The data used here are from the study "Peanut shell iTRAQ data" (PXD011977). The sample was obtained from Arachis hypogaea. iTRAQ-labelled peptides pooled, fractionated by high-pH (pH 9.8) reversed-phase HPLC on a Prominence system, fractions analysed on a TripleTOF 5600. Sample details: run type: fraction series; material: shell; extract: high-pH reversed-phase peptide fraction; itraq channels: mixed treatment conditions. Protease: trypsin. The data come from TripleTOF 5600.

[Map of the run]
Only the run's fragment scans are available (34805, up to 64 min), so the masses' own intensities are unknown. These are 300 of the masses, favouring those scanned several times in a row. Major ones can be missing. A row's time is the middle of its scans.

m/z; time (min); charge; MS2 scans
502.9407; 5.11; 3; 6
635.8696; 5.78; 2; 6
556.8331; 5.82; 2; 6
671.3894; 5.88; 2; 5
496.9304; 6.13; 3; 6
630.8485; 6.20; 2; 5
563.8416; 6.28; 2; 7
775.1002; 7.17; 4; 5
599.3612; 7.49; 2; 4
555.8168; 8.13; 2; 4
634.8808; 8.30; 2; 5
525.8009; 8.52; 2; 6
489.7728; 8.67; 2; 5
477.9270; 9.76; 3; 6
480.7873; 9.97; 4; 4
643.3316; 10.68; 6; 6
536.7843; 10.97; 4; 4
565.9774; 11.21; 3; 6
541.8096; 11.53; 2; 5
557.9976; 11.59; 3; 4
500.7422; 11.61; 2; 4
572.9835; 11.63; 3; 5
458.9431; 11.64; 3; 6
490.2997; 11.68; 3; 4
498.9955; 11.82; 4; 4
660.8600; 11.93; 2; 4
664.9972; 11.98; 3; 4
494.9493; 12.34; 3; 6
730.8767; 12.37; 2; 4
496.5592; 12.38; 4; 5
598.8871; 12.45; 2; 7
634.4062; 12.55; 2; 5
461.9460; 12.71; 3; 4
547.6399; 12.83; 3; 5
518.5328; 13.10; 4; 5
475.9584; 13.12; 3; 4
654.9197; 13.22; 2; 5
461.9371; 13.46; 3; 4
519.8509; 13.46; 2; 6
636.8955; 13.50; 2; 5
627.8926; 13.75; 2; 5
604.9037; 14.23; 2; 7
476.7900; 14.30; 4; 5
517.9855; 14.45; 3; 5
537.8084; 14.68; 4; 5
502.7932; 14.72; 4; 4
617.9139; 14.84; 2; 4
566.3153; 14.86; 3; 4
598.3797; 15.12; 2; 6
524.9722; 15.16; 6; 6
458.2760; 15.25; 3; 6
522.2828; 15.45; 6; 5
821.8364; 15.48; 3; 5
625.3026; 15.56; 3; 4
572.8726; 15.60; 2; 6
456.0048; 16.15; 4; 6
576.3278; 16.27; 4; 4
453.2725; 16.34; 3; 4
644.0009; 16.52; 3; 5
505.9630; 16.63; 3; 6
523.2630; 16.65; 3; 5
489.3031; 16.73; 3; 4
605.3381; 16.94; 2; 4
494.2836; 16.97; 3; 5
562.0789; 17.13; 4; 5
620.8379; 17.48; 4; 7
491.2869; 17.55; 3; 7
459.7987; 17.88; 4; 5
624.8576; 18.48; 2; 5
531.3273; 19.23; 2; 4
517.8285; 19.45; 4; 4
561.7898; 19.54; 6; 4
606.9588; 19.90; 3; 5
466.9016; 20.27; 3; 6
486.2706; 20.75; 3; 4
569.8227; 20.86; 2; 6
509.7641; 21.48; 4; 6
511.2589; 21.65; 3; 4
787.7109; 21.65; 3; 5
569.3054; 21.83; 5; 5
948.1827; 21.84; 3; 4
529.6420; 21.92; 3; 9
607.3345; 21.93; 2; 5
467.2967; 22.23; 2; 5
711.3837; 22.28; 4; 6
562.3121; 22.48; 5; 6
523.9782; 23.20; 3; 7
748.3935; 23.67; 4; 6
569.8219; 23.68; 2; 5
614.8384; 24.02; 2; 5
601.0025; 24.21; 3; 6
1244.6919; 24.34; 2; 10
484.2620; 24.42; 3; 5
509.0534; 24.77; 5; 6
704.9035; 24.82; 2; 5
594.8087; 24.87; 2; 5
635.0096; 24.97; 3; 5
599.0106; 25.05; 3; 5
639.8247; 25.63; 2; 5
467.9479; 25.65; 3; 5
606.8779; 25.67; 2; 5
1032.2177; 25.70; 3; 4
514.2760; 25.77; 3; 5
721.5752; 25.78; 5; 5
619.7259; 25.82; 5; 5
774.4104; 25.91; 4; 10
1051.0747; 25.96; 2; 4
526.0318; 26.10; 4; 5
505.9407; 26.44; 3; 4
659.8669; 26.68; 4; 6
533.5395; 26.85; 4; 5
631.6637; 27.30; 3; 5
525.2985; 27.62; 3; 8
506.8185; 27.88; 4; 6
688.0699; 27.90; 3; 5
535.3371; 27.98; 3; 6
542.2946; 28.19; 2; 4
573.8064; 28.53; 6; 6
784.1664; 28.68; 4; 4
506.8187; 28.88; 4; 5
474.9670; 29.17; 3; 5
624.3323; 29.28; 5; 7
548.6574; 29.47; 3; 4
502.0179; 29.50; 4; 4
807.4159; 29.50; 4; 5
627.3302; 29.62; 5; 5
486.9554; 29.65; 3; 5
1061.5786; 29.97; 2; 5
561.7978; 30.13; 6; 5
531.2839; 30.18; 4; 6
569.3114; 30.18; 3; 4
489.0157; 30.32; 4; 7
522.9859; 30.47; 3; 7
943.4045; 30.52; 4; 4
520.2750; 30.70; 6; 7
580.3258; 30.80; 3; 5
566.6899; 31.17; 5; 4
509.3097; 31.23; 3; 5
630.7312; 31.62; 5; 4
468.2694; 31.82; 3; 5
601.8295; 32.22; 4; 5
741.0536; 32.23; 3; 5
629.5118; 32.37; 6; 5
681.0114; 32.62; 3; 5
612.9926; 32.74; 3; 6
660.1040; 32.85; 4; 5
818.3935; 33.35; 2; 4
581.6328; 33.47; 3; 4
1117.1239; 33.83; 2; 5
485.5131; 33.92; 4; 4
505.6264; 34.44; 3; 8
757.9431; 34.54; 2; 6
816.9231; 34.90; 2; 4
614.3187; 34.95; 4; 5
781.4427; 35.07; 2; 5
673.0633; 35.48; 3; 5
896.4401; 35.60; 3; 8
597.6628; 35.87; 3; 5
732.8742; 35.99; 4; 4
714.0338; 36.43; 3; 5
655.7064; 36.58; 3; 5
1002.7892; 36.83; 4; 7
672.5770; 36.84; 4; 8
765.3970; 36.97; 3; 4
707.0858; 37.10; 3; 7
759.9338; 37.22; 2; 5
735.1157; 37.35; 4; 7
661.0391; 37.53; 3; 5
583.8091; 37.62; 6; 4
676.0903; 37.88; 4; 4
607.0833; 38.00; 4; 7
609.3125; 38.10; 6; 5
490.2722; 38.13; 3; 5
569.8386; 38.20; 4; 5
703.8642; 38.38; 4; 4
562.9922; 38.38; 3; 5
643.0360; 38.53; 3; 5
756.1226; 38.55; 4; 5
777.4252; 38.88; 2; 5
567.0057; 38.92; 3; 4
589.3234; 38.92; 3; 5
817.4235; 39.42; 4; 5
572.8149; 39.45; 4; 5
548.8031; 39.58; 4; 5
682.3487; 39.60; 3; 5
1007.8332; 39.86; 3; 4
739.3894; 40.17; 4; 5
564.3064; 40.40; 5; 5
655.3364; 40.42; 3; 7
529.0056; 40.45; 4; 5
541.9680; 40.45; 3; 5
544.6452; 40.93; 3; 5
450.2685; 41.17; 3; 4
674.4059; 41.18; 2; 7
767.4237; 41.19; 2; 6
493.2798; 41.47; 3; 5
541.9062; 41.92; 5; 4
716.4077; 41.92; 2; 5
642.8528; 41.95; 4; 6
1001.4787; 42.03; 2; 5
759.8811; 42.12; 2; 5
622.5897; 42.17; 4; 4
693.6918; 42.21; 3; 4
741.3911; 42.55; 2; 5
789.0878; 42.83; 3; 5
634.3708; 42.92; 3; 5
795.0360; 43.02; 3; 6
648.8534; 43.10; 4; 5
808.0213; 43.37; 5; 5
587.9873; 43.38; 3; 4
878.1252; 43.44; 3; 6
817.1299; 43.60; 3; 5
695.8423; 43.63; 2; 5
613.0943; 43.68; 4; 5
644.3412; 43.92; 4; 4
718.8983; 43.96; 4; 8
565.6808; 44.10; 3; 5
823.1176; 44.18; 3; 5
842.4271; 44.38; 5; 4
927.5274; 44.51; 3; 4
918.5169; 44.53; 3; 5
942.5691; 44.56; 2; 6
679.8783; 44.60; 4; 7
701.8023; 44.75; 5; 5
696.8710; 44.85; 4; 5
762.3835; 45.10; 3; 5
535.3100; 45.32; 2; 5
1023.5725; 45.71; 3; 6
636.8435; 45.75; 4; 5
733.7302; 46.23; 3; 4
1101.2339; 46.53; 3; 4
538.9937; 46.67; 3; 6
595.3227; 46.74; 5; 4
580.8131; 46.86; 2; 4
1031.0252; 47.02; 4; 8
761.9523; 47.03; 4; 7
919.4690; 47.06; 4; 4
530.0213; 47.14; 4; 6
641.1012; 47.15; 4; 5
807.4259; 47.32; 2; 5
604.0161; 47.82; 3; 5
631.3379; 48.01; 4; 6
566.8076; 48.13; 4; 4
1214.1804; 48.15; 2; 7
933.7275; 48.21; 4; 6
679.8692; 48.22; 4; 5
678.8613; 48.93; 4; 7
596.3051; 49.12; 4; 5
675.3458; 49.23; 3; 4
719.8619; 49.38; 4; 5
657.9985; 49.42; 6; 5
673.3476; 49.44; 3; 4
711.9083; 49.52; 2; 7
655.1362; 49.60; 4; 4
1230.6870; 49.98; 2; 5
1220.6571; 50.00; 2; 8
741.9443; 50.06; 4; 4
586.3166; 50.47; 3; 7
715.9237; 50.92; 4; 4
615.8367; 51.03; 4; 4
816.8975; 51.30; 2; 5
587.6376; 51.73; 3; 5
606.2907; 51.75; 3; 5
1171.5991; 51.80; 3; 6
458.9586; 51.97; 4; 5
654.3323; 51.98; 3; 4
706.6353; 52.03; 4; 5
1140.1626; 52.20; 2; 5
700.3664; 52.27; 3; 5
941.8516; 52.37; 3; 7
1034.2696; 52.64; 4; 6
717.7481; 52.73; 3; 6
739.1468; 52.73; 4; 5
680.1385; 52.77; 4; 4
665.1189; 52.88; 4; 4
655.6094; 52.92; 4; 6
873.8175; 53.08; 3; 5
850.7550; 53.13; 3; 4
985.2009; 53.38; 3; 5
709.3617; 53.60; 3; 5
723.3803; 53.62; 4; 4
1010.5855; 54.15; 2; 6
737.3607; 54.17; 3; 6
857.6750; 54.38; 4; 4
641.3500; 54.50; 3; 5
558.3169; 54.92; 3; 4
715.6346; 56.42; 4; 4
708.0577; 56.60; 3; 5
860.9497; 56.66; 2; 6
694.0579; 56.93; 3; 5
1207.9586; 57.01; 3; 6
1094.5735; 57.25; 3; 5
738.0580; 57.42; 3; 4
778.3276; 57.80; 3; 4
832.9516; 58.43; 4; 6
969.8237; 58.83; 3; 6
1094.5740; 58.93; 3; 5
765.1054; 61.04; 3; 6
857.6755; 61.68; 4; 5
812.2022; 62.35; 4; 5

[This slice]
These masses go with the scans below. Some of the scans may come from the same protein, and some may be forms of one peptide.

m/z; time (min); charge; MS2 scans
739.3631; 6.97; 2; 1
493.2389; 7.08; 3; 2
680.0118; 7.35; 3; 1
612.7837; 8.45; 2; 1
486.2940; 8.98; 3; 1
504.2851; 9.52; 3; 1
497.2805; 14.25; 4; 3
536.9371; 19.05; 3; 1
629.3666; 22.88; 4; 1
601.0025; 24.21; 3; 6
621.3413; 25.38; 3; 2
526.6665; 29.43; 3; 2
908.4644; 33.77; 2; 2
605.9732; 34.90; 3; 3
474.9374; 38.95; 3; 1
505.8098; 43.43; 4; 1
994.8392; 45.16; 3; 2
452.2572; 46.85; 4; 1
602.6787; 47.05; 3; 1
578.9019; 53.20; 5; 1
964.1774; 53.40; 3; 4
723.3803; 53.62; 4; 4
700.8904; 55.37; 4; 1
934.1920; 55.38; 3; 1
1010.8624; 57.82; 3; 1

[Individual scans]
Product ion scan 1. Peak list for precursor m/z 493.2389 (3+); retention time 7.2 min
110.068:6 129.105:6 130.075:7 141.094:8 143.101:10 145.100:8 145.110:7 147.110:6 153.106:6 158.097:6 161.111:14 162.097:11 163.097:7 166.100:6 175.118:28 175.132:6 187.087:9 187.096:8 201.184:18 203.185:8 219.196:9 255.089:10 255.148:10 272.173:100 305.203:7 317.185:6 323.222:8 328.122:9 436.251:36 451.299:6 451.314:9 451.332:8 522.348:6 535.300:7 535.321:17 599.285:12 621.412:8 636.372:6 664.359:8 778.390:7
Best match: (itraq8)-MVENTPDDPR
Assignment confidence: very high
Fragment ions: 175.118 = y1; 255.148 = y2-NH3; 272.173 = y2; 436.251 = b1; 535.321 = b2; 599.285 = y5; 636.372 = a3; 664.359 = b3

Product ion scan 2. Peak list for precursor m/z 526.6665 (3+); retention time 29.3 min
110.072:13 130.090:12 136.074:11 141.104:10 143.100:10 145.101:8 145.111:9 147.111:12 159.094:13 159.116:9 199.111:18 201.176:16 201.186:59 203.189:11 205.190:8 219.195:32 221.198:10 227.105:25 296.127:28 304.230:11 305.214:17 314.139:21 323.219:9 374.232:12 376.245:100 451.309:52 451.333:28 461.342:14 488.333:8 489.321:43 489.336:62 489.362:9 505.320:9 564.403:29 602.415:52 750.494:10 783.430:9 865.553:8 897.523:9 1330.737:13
Best match: (itraq8)-AIIPESVLK(itraq8)
Assignment confidence: very high
Fragment ions: 376.245 = b1; 451.309 = y1; 461.342 = a2; 489.336 = b2; 564.403 = y2; 602.415 = b3; 750.494 = y4; 897.523 = b6-H2O

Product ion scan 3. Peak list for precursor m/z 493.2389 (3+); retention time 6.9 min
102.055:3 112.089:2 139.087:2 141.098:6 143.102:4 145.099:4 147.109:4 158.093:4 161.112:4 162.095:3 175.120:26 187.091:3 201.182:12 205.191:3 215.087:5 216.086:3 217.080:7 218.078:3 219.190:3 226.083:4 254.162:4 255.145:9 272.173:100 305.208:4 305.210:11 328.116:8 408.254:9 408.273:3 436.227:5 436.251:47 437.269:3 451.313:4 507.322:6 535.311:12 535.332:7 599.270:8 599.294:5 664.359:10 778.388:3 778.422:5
The same precursor as scan 1 and at about the same time. Recurring here: that scan's b1, b2, b3, y1 and y2.
Best match: (itraq8)-MVENTPDDPR
Assignment confidence: very high
Fragment ions: 102.055 = Imm-E; 158.093 = y1-NH3; 175.120 = y1; 254.162 = y2-H2O; 255.145 = y2-NH3; 272.173 = y2; 328.116 = int(PDD); 408.254 = a1; 436.251 = b1; 507.322 = a2; 535.332 = b2; 599.270 = y5; 664.359 = b3; 778.422 = b4

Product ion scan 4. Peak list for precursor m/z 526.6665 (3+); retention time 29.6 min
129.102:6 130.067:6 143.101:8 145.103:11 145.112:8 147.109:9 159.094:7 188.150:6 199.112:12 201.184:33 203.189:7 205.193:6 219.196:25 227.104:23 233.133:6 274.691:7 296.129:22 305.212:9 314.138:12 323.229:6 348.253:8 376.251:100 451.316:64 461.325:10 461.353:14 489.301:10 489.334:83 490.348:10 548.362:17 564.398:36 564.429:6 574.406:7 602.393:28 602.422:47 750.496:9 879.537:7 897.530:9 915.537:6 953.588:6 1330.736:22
Same precursor as scan 2 and at about the same time. Recurring here: scan 2's b1, b2, b3, y1, y2 and y4.
Best match: (itraq8)-AIIPESVLK(itraq8)
Assignment confidence: very high
Fragment ions: 305.212 = tag ion; 348.253 = a1; 376.251 = b1; 451.316 = y1; 489.334 = b2; 564.398 = y2; 602.422 = b3; 750.496 = y4; 879.537 = y5; 897.530 = b6-H2O; 915.537 = b6

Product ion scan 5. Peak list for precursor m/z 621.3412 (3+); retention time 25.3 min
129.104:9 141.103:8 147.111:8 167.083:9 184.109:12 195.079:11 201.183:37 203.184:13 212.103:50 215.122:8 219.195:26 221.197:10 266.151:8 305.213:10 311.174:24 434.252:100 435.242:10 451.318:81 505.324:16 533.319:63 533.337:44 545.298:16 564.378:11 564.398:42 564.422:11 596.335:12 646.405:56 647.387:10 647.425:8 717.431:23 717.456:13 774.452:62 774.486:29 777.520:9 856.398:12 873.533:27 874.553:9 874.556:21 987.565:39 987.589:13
Best match: (itraq8)-GAYMELVQSQK(itraq8)
Assignment confidence: low
Fragment ions: 305.213 = tag ion; 451.318 = y1; 596.335 = b3

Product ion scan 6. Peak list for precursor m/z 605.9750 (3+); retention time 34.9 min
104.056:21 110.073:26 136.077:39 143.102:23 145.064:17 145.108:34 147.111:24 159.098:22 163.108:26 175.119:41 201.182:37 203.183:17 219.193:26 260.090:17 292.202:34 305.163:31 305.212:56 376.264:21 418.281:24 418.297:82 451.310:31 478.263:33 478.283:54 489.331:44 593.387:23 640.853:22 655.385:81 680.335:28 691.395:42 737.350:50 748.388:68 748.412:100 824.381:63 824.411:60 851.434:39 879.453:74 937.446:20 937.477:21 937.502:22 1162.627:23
Best match: (itraq8)-LASN(deam)GMLSGSDGVFR
Assignment confidence: very high
Fragment ions: 175.119 = y1; 260.090 = int(SN(deam)G); 305.163 = y2-NH3; 305.212 = tag ion; 418.297 = b1; 478.283 = y4; 489.331 = b2; 680.335 = y6; 691.395 = b4; 737.350 = y7; 748.412 = b5; 824.381 = y8; 879.453 = b6; 937.477 = y9

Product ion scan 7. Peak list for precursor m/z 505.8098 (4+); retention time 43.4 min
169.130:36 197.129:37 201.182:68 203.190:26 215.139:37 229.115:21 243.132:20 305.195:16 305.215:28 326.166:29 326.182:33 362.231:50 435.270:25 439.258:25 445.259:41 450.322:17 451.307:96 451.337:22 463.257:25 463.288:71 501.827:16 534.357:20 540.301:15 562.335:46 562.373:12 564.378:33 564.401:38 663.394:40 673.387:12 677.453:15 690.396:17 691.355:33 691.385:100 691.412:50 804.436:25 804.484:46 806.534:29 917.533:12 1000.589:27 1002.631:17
Best match: (itraq8)-GTVEIITPVELIK(itraq8)
Assignment confidence: very high
Fragment ions: 362.231 = b1; 463.288 = b2; 501.827 = y6++; 534.357 = a3; 564.401 = y2; 663.394 = a4; 673.387 = b4-H2O; 691.385 = b4; 804.484 = b5; 806.534 = y4; 1000.589 = b7-H2O; 1002.631 = y6

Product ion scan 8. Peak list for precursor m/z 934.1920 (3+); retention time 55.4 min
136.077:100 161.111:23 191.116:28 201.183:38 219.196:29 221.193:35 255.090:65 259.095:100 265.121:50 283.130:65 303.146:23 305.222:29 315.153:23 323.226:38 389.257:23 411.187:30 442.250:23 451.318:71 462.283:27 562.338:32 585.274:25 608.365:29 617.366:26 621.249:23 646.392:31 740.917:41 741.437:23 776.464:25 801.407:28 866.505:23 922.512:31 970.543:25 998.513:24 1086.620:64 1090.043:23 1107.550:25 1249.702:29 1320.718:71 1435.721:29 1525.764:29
Best match: (itraq8)-K(itraq8)EGVTIEDAYENLILDTIR
Assignment confidence: high
Fragment ions: 136.077 = Imm-Y; 389.257 = y3; 462.283 = b3++; 617.366 = y5; 740.917 = b8++; 922.512 = b11++; 1086.620 = y9; 1249.702 = y10; 1320.718 = y11; 1435.721 = y12

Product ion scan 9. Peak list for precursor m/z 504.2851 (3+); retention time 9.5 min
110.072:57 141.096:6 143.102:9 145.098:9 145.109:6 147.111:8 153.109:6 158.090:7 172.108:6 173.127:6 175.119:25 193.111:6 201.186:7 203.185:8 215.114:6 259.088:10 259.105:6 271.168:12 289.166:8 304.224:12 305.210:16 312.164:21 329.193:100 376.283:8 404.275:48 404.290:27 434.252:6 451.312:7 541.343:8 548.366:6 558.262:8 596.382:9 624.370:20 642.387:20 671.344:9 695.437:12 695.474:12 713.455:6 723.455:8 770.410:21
Best match: (itraq8)-VHTVVLNDPGR
Assignment confidence: very high
Fragment ions: 110.072 = Imm-H; 158.090 = y1-NH3; 175.119 = y1; 215.114 = y2-NH3; 305.210 = tag ion; 312.164 = y3-NH3; 329.193 = y3; 376.283 = a1; 404.275 = b1; 541.343 = b2; 558.262 = y5; 624.370 = b3-H2O; 642.387 = b3; 671.344 = y6; 723.455 = b4-H2O; 770.410 = y7

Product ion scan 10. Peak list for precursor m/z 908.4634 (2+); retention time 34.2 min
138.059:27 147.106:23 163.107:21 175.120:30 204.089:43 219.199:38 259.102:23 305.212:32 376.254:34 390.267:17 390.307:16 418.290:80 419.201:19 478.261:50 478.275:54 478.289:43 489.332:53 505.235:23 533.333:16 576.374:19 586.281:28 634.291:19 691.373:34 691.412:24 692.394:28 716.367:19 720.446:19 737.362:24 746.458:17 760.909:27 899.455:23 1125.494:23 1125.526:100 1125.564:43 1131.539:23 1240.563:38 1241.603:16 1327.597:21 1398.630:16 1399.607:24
The same neutral mass as scan 6, at another charge. Shared peaks include scan 6's b1, b2, y1, y4 and y7.
Best match: (itraq8)-LASN(deam)GMLSGSDGVFR
Assignment confidence: high
Fragment ions: 175.120 = y1; 305.212 = tag ion; 390.307 = a1; 418.290 = b1; 478.275 = y4; 489.332 = b2; 576.374 = b3; 737.362 = y7; 899.455 = precursor-H2O++; 1125.526 = y11; 1240.563 = y12; 1327.597 = y13; 1398.630 = y14

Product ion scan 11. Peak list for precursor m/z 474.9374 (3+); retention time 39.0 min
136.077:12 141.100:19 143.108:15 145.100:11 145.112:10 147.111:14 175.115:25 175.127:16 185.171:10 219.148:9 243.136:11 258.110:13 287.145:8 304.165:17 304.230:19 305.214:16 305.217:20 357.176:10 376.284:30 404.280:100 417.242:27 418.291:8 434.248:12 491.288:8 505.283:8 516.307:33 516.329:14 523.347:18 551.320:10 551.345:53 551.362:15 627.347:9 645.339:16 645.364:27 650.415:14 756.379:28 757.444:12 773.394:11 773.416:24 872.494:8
Best match: (itraq8)-VFVQEVLER
Assignment confidence: very high
Fragment ions: 258.110 = int(QE); 304.165 = y2; 305.214 = tag ion; 357.176 = int(VQE); 376.284 = a1; 404.280 = b1; 417.242 = y3; 516.307 = y4; 523.347 = a2; 551.345 = b2; 627.347 = y5-H2O; 645.364 = y5; 650.415 = b3; 756.379 = y6-NH3; 773.416 = y6; 872.494 = y7

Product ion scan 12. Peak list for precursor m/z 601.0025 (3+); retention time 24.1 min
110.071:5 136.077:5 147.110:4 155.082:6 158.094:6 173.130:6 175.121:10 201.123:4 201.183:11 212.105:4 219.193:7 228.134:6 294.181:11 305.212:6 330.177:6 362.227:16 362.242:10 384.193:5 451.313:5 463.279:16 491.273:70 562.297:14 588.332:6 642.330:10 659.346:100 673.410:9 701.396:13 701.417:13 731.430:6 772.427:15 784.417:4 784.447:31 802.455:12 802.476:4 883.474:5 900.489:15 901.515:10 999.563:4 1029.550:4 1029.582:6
Best match: (itraq8)-GEPLTVQLPGTQTR
Assignment confidence: very high
Fragment ions: 155.082 = int(PG); 158.094 = y1-NH3; 173.130 = int(TV-CO); 175.121 = y1; 201.123 = int(TV); 228.134 = int(VQ); 305.212 = tag ion; 330.177 = y6++; 362.227 = b1; 463.279 = a2; 491.273 = b2; 562.297 = y5; 588.332 = b3; 642.330 = y6-NH3; 659.346 = y6; 701.417 = b4; 772.427 = y7; 784.447 = b5-H2O; 802.455 = b5; 883.474 = y8-NH3; 900.489 = y8; 901.515 = b6; 999.563 = y9; 1029.582 = b7

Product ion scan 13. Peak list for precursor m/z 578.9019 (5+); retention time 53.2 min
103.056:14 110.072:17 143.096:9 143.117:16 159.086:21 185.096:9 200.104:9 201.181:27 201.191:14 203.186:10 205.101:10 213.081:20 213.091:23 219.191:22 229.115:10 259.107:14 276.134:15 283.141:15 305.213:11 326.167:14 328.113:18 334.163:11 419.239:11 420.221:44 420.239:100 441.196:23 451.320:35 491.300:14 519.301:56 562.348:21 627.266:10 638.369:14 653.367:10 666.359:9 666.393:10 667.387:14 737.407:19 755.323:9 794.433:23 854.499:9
Best match: (itraq8)-DVFAGIDPDLDAQVEFGAFQK(itraq8)
Assignment confidence: high
Fragment ions: 276.134 = int(FAG); 305.213 = tag ion; 326.167 = int(IDP); 328.113 = int(DPD); 419.239 = y5-NH3++; 420.239 = b1; 441.196 = int(IDPD); 451.320 = y1; 519.301 = b2; 562.348 = y2-NH3; 638.369 = a3; 737.407 = b4; 794.433 = b5; 854.499 = y5

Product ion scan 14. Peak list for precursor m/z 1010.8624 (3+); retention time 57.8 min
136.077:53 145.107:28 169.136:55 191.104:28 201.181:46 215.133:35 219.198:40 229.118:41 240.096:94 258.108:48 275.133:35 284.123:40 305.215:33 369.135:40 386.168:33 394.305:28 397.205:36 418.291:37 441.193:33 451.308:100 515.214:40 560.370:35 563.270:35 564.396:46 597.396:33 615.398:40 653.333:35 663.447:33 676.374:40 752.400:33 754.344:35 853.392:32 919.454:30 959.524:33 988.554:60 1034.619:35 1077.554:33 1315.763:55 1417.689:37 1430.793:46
Best match: (ac)-SQQEYGYAIELYLDPALENQVLK(itraq8)
Assignment confidence: high
Fragment ions: 136.077 = Imm-Y; 240.096 = b2-H2O; 258.108 = b2; 284.123 = int(DPA); 369.135 = b3-NH3; 386.168 = b3; 397.205 = int(LDPA); 515.214 = b4; 564.396 = y2; 1034.619 = y6; 1315.763 = y9; 1430.793 = y10

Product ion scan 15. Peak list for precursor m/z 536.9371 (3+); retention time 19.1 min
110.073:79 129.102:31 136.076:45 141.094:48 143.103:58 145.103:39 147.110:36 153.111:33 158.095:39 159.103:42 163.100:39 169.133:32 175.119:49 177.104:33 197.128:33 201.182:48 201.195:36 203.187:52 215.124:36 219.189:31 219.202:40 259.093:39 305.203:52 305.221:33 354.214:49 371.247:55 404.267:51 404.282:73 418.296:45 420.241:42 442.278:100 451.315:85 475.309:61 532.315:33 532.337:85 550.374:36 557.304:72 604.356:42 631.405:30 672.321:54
Best match: (itraq8)-VAEEGFDDAPVR
Assignment confidence: very high
Fragment ions: 158.095 = y1-NH3; 175.119 = y1; 354.214 = y3-NH3; 371.247 = y3; 404.282 = b1; 442.278 = y4; 475.309 = b2; 557.304 = y5; 604.356 = b3; 672.321 = y6

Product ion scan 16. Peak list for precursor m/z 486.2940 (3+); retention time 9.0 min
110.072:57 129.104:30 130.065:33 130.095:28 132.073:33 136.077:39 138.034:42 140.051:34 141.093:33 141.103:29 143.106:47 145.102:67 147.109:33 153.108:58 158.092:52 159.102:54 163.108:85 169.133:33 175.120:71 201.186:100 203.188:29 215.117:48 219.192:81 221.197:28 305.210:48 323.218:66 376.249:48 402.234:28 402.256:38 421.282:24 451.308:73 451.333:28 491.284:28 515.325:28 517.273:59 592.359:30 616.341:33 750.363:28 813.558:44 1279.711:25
Best match: (itraq8)-ARPVLVN(deam)GAVR
Assignment confidence: high
Fragment ions: 158.092 = y1-NH3; 175.120 = y1; 305.210 = tag ion; 376.249 = b1; 421.282 = b5++; 515.325 = b2-NH3; 517.273 = y5; 592.359 = b9++; 616.341 = y6

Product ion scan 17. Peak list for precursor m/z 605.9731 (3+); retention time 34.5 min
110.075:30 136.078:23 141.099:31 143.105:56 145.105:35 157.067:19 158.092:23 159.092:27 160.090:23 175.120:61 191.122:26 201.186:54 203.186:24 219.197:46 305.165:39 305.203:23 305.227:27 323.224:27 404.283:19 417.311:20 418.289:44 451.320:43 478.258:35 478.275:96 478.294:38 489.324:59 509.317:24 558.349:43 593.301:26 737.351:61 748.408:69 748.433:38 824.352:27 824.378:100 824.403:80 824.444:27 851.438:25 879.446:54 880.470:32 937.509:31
The same precursor as scan 6 and at about the same time. Shared peaks include scan 6's b1, b2, b5, b6, y1, y4, y7 and y8.
Best match: (itraq8)-LASN(deam)GMLSGSDGVFR
Assignment confidence: high
Fragment ions: 158.092 = y1-NH3; 175.120 = y1; 305.165 = y2-NH3; 418.289 = b1; 478.275 = y4; 489.324 = b2; 558.349 = b3-H2O; 593.301 = y5; 737.351 = y7; 748.408 = b5; 824.378 = y8; 879.446 = b6

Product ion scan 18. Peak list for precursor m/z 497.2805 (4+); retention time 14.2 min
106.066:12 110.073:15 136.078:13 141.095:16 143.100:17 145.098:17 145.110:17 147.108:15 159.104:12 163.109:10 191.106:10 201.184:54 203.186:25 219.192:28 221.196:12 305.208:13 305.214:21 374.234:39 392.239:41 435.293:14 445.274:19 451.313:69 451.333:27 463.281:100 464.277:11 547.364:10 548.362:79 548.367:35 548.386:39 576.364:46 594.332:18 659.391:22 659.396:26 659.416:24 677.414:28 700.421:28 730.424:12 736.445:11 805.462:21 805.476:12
Best match: (itraq8)-SAITAGASSSLSTPK(itraq8)
Assignment confidence: very high
Fragment ions: 305.208 = tag ion; 392.239 = b1; 435.293 = a2; 445.274 = b2-H2O; 451.313 = y1; 463.281 = b2; 548.367 = y2; 576.364 = b3; 659.396 = b4-H2O; 677.414 = b4; 730.424 = b5-H2O; 736.445 = y4; 805.476 = b6

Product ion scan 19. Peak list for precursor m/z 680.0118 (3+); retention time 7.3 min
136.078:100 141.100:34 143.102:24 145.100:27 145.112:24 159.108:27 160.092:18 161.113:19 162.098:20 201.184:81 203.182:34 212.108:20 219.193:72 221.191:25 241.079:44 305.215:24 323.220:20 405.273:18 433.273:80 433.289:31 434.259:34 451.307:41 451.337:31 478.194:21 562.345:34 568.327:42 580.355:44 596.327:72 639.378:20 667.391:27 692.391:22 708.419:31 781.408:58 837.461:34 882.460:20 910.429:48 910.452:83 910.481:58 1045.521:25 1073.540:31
Best match: (itraq8)-QYANEYQEQEK(itraq8)
Assignment confidence: very high
Fragment ions: 136.078 = Imm-Y; 405.273 = a1; 433.273 = b1; 478.194 = int(YANE); 562.345 = y2-H2O; 580.355 = y2; 596.327 = b2; 639.378 = a3; 708.419 = y3; 781.408 = b4; 837.461 = y4; 882.460 = a5; 910.452 = b5; 1045.521 = a6; 1073.540 = b6

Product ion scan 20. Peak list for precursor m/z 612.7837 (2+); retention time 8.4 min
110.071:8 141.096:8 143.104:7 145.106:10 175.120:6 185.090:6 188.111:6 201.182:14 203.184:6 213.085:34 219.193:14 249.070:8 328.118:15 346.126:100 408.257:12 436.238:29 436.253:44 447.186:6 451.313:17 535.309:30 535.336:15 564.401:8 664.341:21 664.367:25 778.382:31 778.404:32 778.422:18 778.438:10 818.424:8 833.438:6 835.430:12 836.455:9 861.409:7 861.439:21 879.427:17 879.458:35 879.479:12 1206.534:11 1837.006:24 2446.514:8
Relative to scan 3, the neutral mass is about 253.14 Da lighter. Recurring here: scan 3's b1, b3 and b4. Moved by the same mass: scan 3's y5 to 346.126 (y3 here).
Best match: (itraq8)-MVENTPDD
Assignment confidence: very high
Fragment ions: 213.085 = int(PD); 249.070 = y2; 328.118 = y3-H2O; 346.126 = y3; 408.257 = a1; 436.253 = b1; 664.367 = b3; 778.404 = b4; 861.439 = b5-H2O; 879.458 = b5

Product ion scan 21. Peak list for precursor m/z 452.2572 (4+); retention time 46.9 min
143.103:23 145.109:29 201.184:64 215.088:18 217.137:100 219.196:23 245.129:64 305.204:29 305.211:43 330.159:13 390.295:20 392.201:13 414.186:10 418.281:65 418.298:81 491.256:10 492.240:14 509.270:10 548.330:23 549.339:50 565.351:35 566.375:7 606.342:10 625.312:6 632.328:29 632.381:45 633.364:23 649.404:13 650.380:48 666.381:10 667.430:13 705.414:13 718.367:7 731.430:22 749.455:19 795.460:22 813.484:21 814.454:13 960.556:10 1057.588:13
Best match: (itraq8)-IMTVPFFTNK(itraq8)
Assignment confidence: very high
Fragment ions: 305.211 = tag ion; 390.295 = a1; 392.201 = int(PFF); 418.298 = b1; 548.330 = y2-NH3; 549.339 = b2; 565.351 = y2; 632.381 = b3-H2O; 650.380 = b3; 731.430 = b4-H2O; 749.455 = b4; 795.460 = y4-H2O; 813.484 = y4; 960.556 = y5; 1057.588 = y6

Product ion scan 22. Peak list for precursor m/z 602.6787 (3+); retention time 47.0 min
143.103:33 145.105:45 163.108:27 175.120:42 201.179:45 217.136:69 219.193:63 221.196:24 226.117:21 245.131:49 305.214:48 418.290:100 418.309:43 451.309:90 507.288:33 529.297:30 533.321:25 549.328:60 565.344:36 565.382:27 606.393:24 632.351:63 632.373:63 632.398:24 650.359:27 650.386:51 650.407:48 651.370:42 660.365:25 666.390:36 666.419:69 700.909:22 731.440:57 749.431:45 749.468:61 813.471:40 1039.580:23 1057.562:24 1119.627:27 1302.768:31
Same neutral mass as scan 21, in a different charge state and at about the same time. Recurring here: that scan's b1, b2, b3, b4 and y4.
Best match: (itraq8)-IMTVPFFTNK(itraq8)
Assignment confidence: very high
Fragment ions: 418.290 = b1; 451.309 = y1; 529.297 = y6++; 549.328 = b2; 632.373 = b3-H2O; 650.386 = b3; 666.419 = y3; 731.440 = b4-H2O; 749.468 = b4; 813.471 = y4; 1039.580 = y6-H2O

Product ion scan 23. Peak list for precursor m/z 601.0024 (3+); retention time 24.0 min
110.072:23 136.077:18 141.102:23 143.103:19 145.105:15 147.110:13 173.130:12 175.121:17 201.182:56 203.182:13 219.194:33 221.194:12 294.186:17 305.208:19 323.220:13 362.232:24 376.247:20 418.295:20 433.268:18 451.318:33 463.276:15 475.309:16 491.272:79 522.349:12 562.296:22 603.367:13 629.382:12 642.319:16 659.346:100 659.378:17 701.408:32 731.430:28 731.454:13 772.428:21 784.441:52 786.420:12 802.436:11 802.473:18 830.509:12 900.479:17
Same precursor as scan 12 and at about the same time. The peaks in common include that scan's b2, b4, b5, y1, y5, y6, y7 and y8.
Best match: (itraq8)-GEPLTVQLPGTQTR
Assignment confidence: very high
Fragment ions: 175.121 = y1; 362.232 = b1; 463.276 = a2; 491.272 = b2; 562.296 = y5; 642.319 = y6-NH3; 659.346 = y6; 701.408 = b4; 772.428 = y7; 784.441 = b5-H2O; 802.473 = b5; 900.479 = y8

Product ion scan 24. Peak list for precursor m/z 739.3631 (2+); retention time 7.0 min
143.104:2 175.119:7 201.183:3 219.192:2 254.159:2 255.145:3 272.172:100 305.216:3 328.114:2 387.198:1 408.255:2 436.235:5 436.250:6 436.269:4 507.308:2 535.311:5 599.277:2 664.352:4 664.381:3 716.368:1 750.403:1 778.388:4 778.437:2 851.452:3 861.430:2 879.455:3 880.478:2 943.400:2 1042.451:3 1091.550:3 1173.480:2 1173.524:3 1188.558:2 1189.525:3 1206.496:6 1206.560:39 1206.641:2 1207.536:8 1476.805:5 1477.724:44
The same neutral mass as scan 1, in a different charge state and at about the same time. Shared peaks include that scan's b1, y1, y2 and y5.
Best match: (itraq8)-MVENTPDDPR
Assignment confidence: very high
Fragment ions: 175.119 = y1; 254.159 = y2-H2O; 255.145 = y2-NH3; 272.172 = y2; 328.114 = int(PDD); 387.198 = y3; 408.255 = a1; 436.250 = b1; 599.277 = y5; 879.455 = b5; 1188.558 = b8-H2O; 1189.525 = b8-NH3; 1206.560 = b8; 1477.724 = precursor

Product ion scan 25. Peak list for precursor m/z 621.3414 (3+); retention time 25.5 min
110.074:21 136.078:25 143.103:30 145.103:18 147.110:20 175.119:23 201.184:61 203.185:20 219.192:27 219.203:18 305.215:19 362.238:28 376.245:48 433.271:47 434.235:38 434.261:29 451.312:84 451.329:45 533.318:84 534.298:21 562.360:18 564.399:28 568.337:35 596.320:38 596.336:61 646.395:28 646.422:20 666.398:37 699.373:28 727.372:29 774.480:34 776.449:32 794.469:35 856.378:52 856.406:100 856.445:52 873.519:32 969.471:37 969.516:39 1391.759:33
Best match: (itraq8)-GAYMELVQSQK(itraq8)
Assignment confidence: very high
Fragment ions: 136.078 = Imm-Y; 305.215 = tag ion; 362.238 = b1; 433.271 = b2; 451.312 = y1; 562.360 = y2-NH3; 568.337 = y7++; 596.336 = b3; 666.398 = y3; 727.372 = b4; 776.449 = y4-H2O; 794.469 = y4; 856.406 = b5; 969.516 = b6

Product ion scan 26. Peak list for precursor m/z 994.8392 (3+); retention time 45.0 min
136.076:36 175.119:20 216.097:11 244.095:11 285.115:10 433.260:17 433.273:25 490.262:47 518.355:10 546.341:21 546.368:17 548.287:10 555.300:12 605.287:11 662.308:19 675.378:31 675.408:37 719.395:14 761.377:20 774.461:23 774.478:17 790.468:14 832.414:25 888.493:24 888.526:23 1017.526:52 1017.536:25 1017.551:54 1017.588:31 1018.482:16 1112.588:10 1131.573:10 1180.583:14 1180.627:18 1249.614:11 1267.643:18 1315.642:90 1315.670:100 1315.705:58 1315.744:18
Best match: no reliable match

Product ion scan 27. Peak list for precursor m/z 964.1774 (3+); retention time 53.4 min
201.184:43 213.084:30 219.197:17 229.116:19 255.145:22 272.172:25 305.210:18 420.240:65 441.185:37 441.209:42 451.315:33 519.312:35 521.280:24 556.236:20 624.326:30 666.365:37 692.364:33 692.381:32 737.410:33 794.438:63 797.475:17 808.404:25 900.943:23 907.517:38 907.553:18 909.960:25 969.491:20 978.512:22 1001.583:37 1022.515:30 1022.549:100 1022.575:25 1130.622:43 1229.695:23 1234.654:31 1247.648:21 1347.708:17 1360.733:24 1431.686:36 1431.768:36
Same neutral mass as scan 13, in a different charge state and at about the same time. The peaks in common include scan 13's b1, b2, b4, b5 and y1.
Best match: (itraq8)-DVFAGIDPDLDAQVEFGAFQK(itraq8)
Assignment confidence: very high
Fragment ions: 305.210 = tag ion; 420.240 = b1; 451.315 = y1; 519.312 = b2; 666.365 = b3; 737.410 = b4; 794.438 = b5; 797.475 = y4; 907.517 = b6; 1001.583 = y6; 1022.549 = b7; 1130.622 = y7; 1229.695 = y8; 1347.708 = b10

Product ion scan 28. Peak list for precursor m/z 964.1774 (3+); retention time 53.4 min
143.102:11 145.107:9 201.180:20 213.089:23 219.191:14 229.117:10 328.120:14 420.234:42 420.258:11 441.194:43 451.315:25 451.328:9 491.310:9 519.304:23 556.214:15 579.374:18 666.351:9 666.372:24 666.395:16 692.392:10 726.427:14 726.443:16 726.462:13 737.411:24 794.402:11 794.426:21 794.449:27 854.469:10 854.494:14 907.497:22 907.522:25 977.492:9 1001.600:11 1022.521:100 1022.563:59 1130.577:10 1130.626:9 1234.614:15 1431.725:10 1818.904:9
The same precursor as scan 27 and at about the same time. The peaks in common include scan 27's b2, b3, b4, b5, b6, b7, y1 and y7.
Best match: (itraq8)-DVFAGIDPDLDAQVEFGAFQK(itraq8)
Assignment confidence: very high
Fragment ions: 229.117 = int(ID); 420.234 = b1; 441.194 = int(IDPD); 451.315 = y1; 491.310 = a2; 519.304 = b2; 579.374 = y2; 666.372 = b3; 726.443 = y3; 737.411 = b4; 794.426 = b5; 854.494 = y5; 907.522 = b6; 1022.563 = b7; 1130.626 = y7; 1234.614 = b9

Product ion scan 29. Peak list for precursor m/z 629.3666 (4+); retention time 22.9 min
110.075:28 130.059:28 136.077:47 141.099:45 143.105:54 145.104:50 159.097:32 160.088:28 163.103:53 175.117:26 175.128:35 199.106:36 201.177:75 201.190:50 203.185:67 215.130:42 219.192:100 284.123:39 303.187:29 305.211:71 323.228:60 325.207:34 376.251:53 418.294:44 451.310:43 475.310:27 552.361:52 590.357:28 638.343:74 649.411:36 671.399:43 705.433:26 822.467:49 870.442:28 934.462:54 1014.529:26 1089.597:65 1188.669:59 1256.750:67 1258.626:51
Best match: (itraq8)-AFDLASK(itraq8)PEGVAAPTK(itraq8)
Assignment confidence: high
Fragment ions: 284.123 = int(PEG); 305.211 = tag ion; 325.207 = y3++; 376.251 = b1; 451.310 = y1; 552.361 = y2; 638.343 = b3; 649.411 = y3; 671.399 = b7++; 822.467 = b5

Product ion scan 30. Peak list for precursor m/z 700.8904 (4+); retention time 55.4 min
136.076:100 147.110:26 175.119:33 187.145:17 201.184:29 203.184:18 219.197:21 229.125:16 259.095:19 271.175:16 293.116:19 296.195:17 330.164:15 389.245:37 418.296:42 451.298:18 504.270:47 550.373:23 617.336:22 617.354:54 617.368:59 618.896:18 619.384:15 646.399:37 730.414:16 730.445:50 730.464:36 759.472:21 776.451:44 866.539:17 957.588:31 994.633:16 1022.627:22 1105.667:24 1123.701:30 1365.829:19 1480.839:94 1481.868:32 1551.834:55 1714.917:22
Best match: (itraq8)-K(itraq8)EGVTIEDAYENLILDTIR
Assignment confidence: very high
Fragment ions: 136.076 = Imm-Y; 175.119 = y1; 271.175 = y2-NH3; 293.116 = int(YE); 330.164 = int(LDT); 389.245 = y3; 504.270 = y4; 617.368 = y5; 618.896 = b6++; 730.445 = y6; 776.451 = b9++; 866.539 = b2; 957.588 = y8; 1022.627 = b4; 1105.667 = b5-H2O; 1123.701 = b5; 1365.829 = b7; 1480.839 = b8; 1714.917 = b10

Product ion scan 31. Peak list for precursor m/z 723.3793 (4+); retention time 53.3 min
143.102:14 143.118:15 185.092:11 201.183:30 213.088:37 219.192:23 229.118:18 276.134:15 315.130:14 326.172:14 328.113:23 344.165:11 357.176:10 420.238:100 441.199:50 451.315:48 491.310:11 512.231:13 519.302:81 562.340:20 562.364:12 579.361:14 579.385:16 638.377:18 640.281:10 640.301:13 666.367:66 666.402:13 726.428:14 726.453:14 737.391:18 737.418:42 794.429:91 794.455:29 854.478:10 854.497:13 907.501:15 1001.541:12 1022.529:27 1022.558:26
Same neutral mass as scan 13, at another charge and at about the same time. Shared peaks include scan 13's b1, b2, b4, b5, y1 and y5.
Best match: (itraq8)-DVFAGIDPDLDAQVEFGAFQK(itraq8)
Assignment confidence: high
Fragment ions: 229.118 = int(ID); 276.134 = int(FQ); 315.130 = int(DAQ); 328.113 = int(DPD); 357.176 = int(QVE); 420.238 = b1; 451.315 = y1; 491.310 = a2; 512.231 = int(PDLDA); 519.302 = b2; 562.340 = y2-NH3; 579.385 = y2; 638.377 = a3; 666.367 = b3; 726.453 = y3; 737.418 = b4; 794.429 = b5; 854.497 = y5; 907.501 = b6; 1022.558 = b7

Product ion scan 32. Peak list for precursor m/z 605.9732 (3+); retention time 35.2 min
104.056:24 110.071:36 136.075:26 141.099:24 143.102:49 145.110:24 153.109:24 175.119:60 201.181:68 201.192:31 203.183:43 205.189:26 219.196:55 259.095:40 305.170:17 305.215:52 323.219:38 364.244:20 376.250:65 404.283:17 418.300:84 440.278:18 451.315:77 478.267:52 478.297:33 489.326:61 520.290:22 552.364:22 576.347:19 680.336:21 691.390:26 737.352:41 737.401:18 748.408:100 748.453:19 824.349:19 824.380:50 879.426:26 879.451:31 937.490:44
Same precursor as scan 17. Shared peaks include that scan's b1, b2, b5, b6, y1, y7 and y8.
Best match: (itraq8)-LASN(deam)GMLSGSDGVFR
Assignment confidence: very high
Fragment ions: 175.119 = y1; 418.300 = b1; 489.326 = b2; 680.336 = y6; 691.390 = b4; 737.352 = y7; 748.408 = b5; 824.380 = y8; 879.451 = b6; 937.490 = y9

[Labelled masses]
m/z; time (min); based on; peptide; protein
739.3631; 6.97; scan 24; (itraq8)-MVENTPDDPR; UDP-glucuronate decarboxylase (A0A445A9Z7)
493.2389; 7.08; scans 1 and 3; (itraq8)-MVENTPDDPR; UDP-glucuronate decarboxylase (A0A445A9Z7)
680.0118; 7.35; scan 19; (itraq8)-QYANEYQEQEK(itraq8); 60S ribosomal protein (A0A444YYB3)
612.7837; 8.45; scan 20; (itraq8)-MVENTPDD; UDP-glucuronate decarboxylase (A0A445A9Z7)
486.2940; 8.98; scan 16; (itraq8)-ARPVLVN(deam)GAVR; Transmembrane protein (A0A445DLS6)
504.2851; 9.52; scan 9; (itraq8)-VHTVVLNDPGR; psbB
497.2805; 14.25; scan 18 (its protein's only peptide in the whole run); (itraq8)-SAITAGASSSLSTPK(itraq8); RRM domain-containing protein (A0A445D6I7) (rests on one peptide)
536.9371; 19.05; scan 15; (itraq8)-VAEEGFDDAPVR; Transmembrane protein (A0A445DLS6)
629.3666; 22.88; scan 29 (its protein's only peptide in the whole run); (itraq8)-AFDLASK(itraq8)PEGVAAPTK(itraq8); NAD(P)-binding domain-containing protein (A0A445AJ72) (rests on one peptide)
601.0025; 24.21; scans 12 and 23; (itraq8)-GEPLTVQLPGTQTR; UDP-glucuronate decarboxylase (A0A445A9Z7)
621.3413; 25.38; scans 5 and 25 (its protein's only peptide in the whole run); (itraq8)-GAYMELVQSQK(itraq8); Uncharacterized protein (A0A444YLF8) (rests on one peptide)
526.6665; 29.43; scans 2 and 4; (itraq8)-AIIPESVLK(itraq8); a variant or close relative of 60S ribosomal protein (A0A444YYB3)
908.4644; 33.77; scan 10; (itraq8)-LASN(deam)GMLSGSDGVFR; Transmembrane protein (A0A445DLS6)
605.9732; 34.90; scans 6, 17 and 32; (itraq8)-LASN(deam)GMLSGSDGVFR; Transmembrane protein (A0A445DLS6)
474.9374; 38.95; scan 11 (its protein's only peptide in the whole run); (itraq8)-VFVQEVLER; Nuclear cap-binding protein subunit 1 (A0A445CTD5) (rests on one peptide)
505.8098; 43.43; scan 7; (itraq8)-GTVEIITPVELIK(itraq8); 60S acidic ribosomal protein P0 (A0A444YD77)
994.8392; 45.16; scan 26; unassigned; -
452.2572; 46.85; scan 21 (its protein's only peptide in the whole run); (itraq8)-IMTVPFFTNK(itraq8); Trans-cinnamate 4-monooxygenase (A0A444YBS5) (rests on one peptide)
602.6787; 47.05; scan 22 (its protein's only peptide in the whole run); (itraq8)-IMTVPFFTNK(itraq8); Trans-cinnamate 4-monooxygenase (A0A444YBS5) (rests on one peptide)
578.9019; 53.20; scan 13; (itraq8)-DVFAGIDPDLDAQVEFGAFQK(itraq8); psbB
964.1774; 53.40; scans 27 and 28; (itraq8)-DVFAGIDPDLDAQVEFGAFQK(itraq8); psbB
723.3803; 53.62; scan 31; (itraq8)-DVFAGIDPDLDAQVEFGAFQK(itraq8); psbB
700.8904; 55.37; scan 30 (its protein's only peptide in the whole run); (itraq8)-K(itraq8)EGVTIEDAYENLILDTIR; Glucose-6-phosphate 1-dehydrogenase (A0A445AD74) (rests on one peptide)
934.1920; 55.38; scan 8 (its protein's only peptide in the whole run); (itraq8)-K(itraq8)EGVTIEDAYENLILDTIR; Glucose-6-phosphate 1-dehydrogenase (A0A445AD74) (rests on one peptide)
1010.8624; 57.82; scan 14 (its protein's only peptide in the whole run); (ac)-SQQEYGYAIELYLDPALENQVLK(itraq8); RNA ligase/cyclic nucleotide phosphodiesterase (A0A445D0P9) (rests on one peptide)

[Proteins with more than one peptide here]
- Scans 1, 3, 12, 20, 23 and 24: 3 peptides of UDP-glucuronate decarboxylase (Ahy_B03g068404, A0A445A9Z7). These scans cover residues 987-1000 and 1053-1062 of its 1457 residues.
- Scans 2, 4 and 19: 2 peptides of 60S ribosomal protein (Ahy_B05g074249, A0A444YYB3) or of its close relatives.
- Scans 6, 10, 15, 16, 17 and 32: 3 peptides of Transmembrane protein (Ahy_A03g010258, A0A445DLS6). These scans cover residues 60-74, 93-104 and 372-382 of its 613 residues.
- Scans 9, 13, 27, 28 and 31: 2 peptides of Photosystem II CP47 reaction center protein (psbB, A0A191UJ98). These scans cover residues 8-18 and 477-497 of its 508 residues.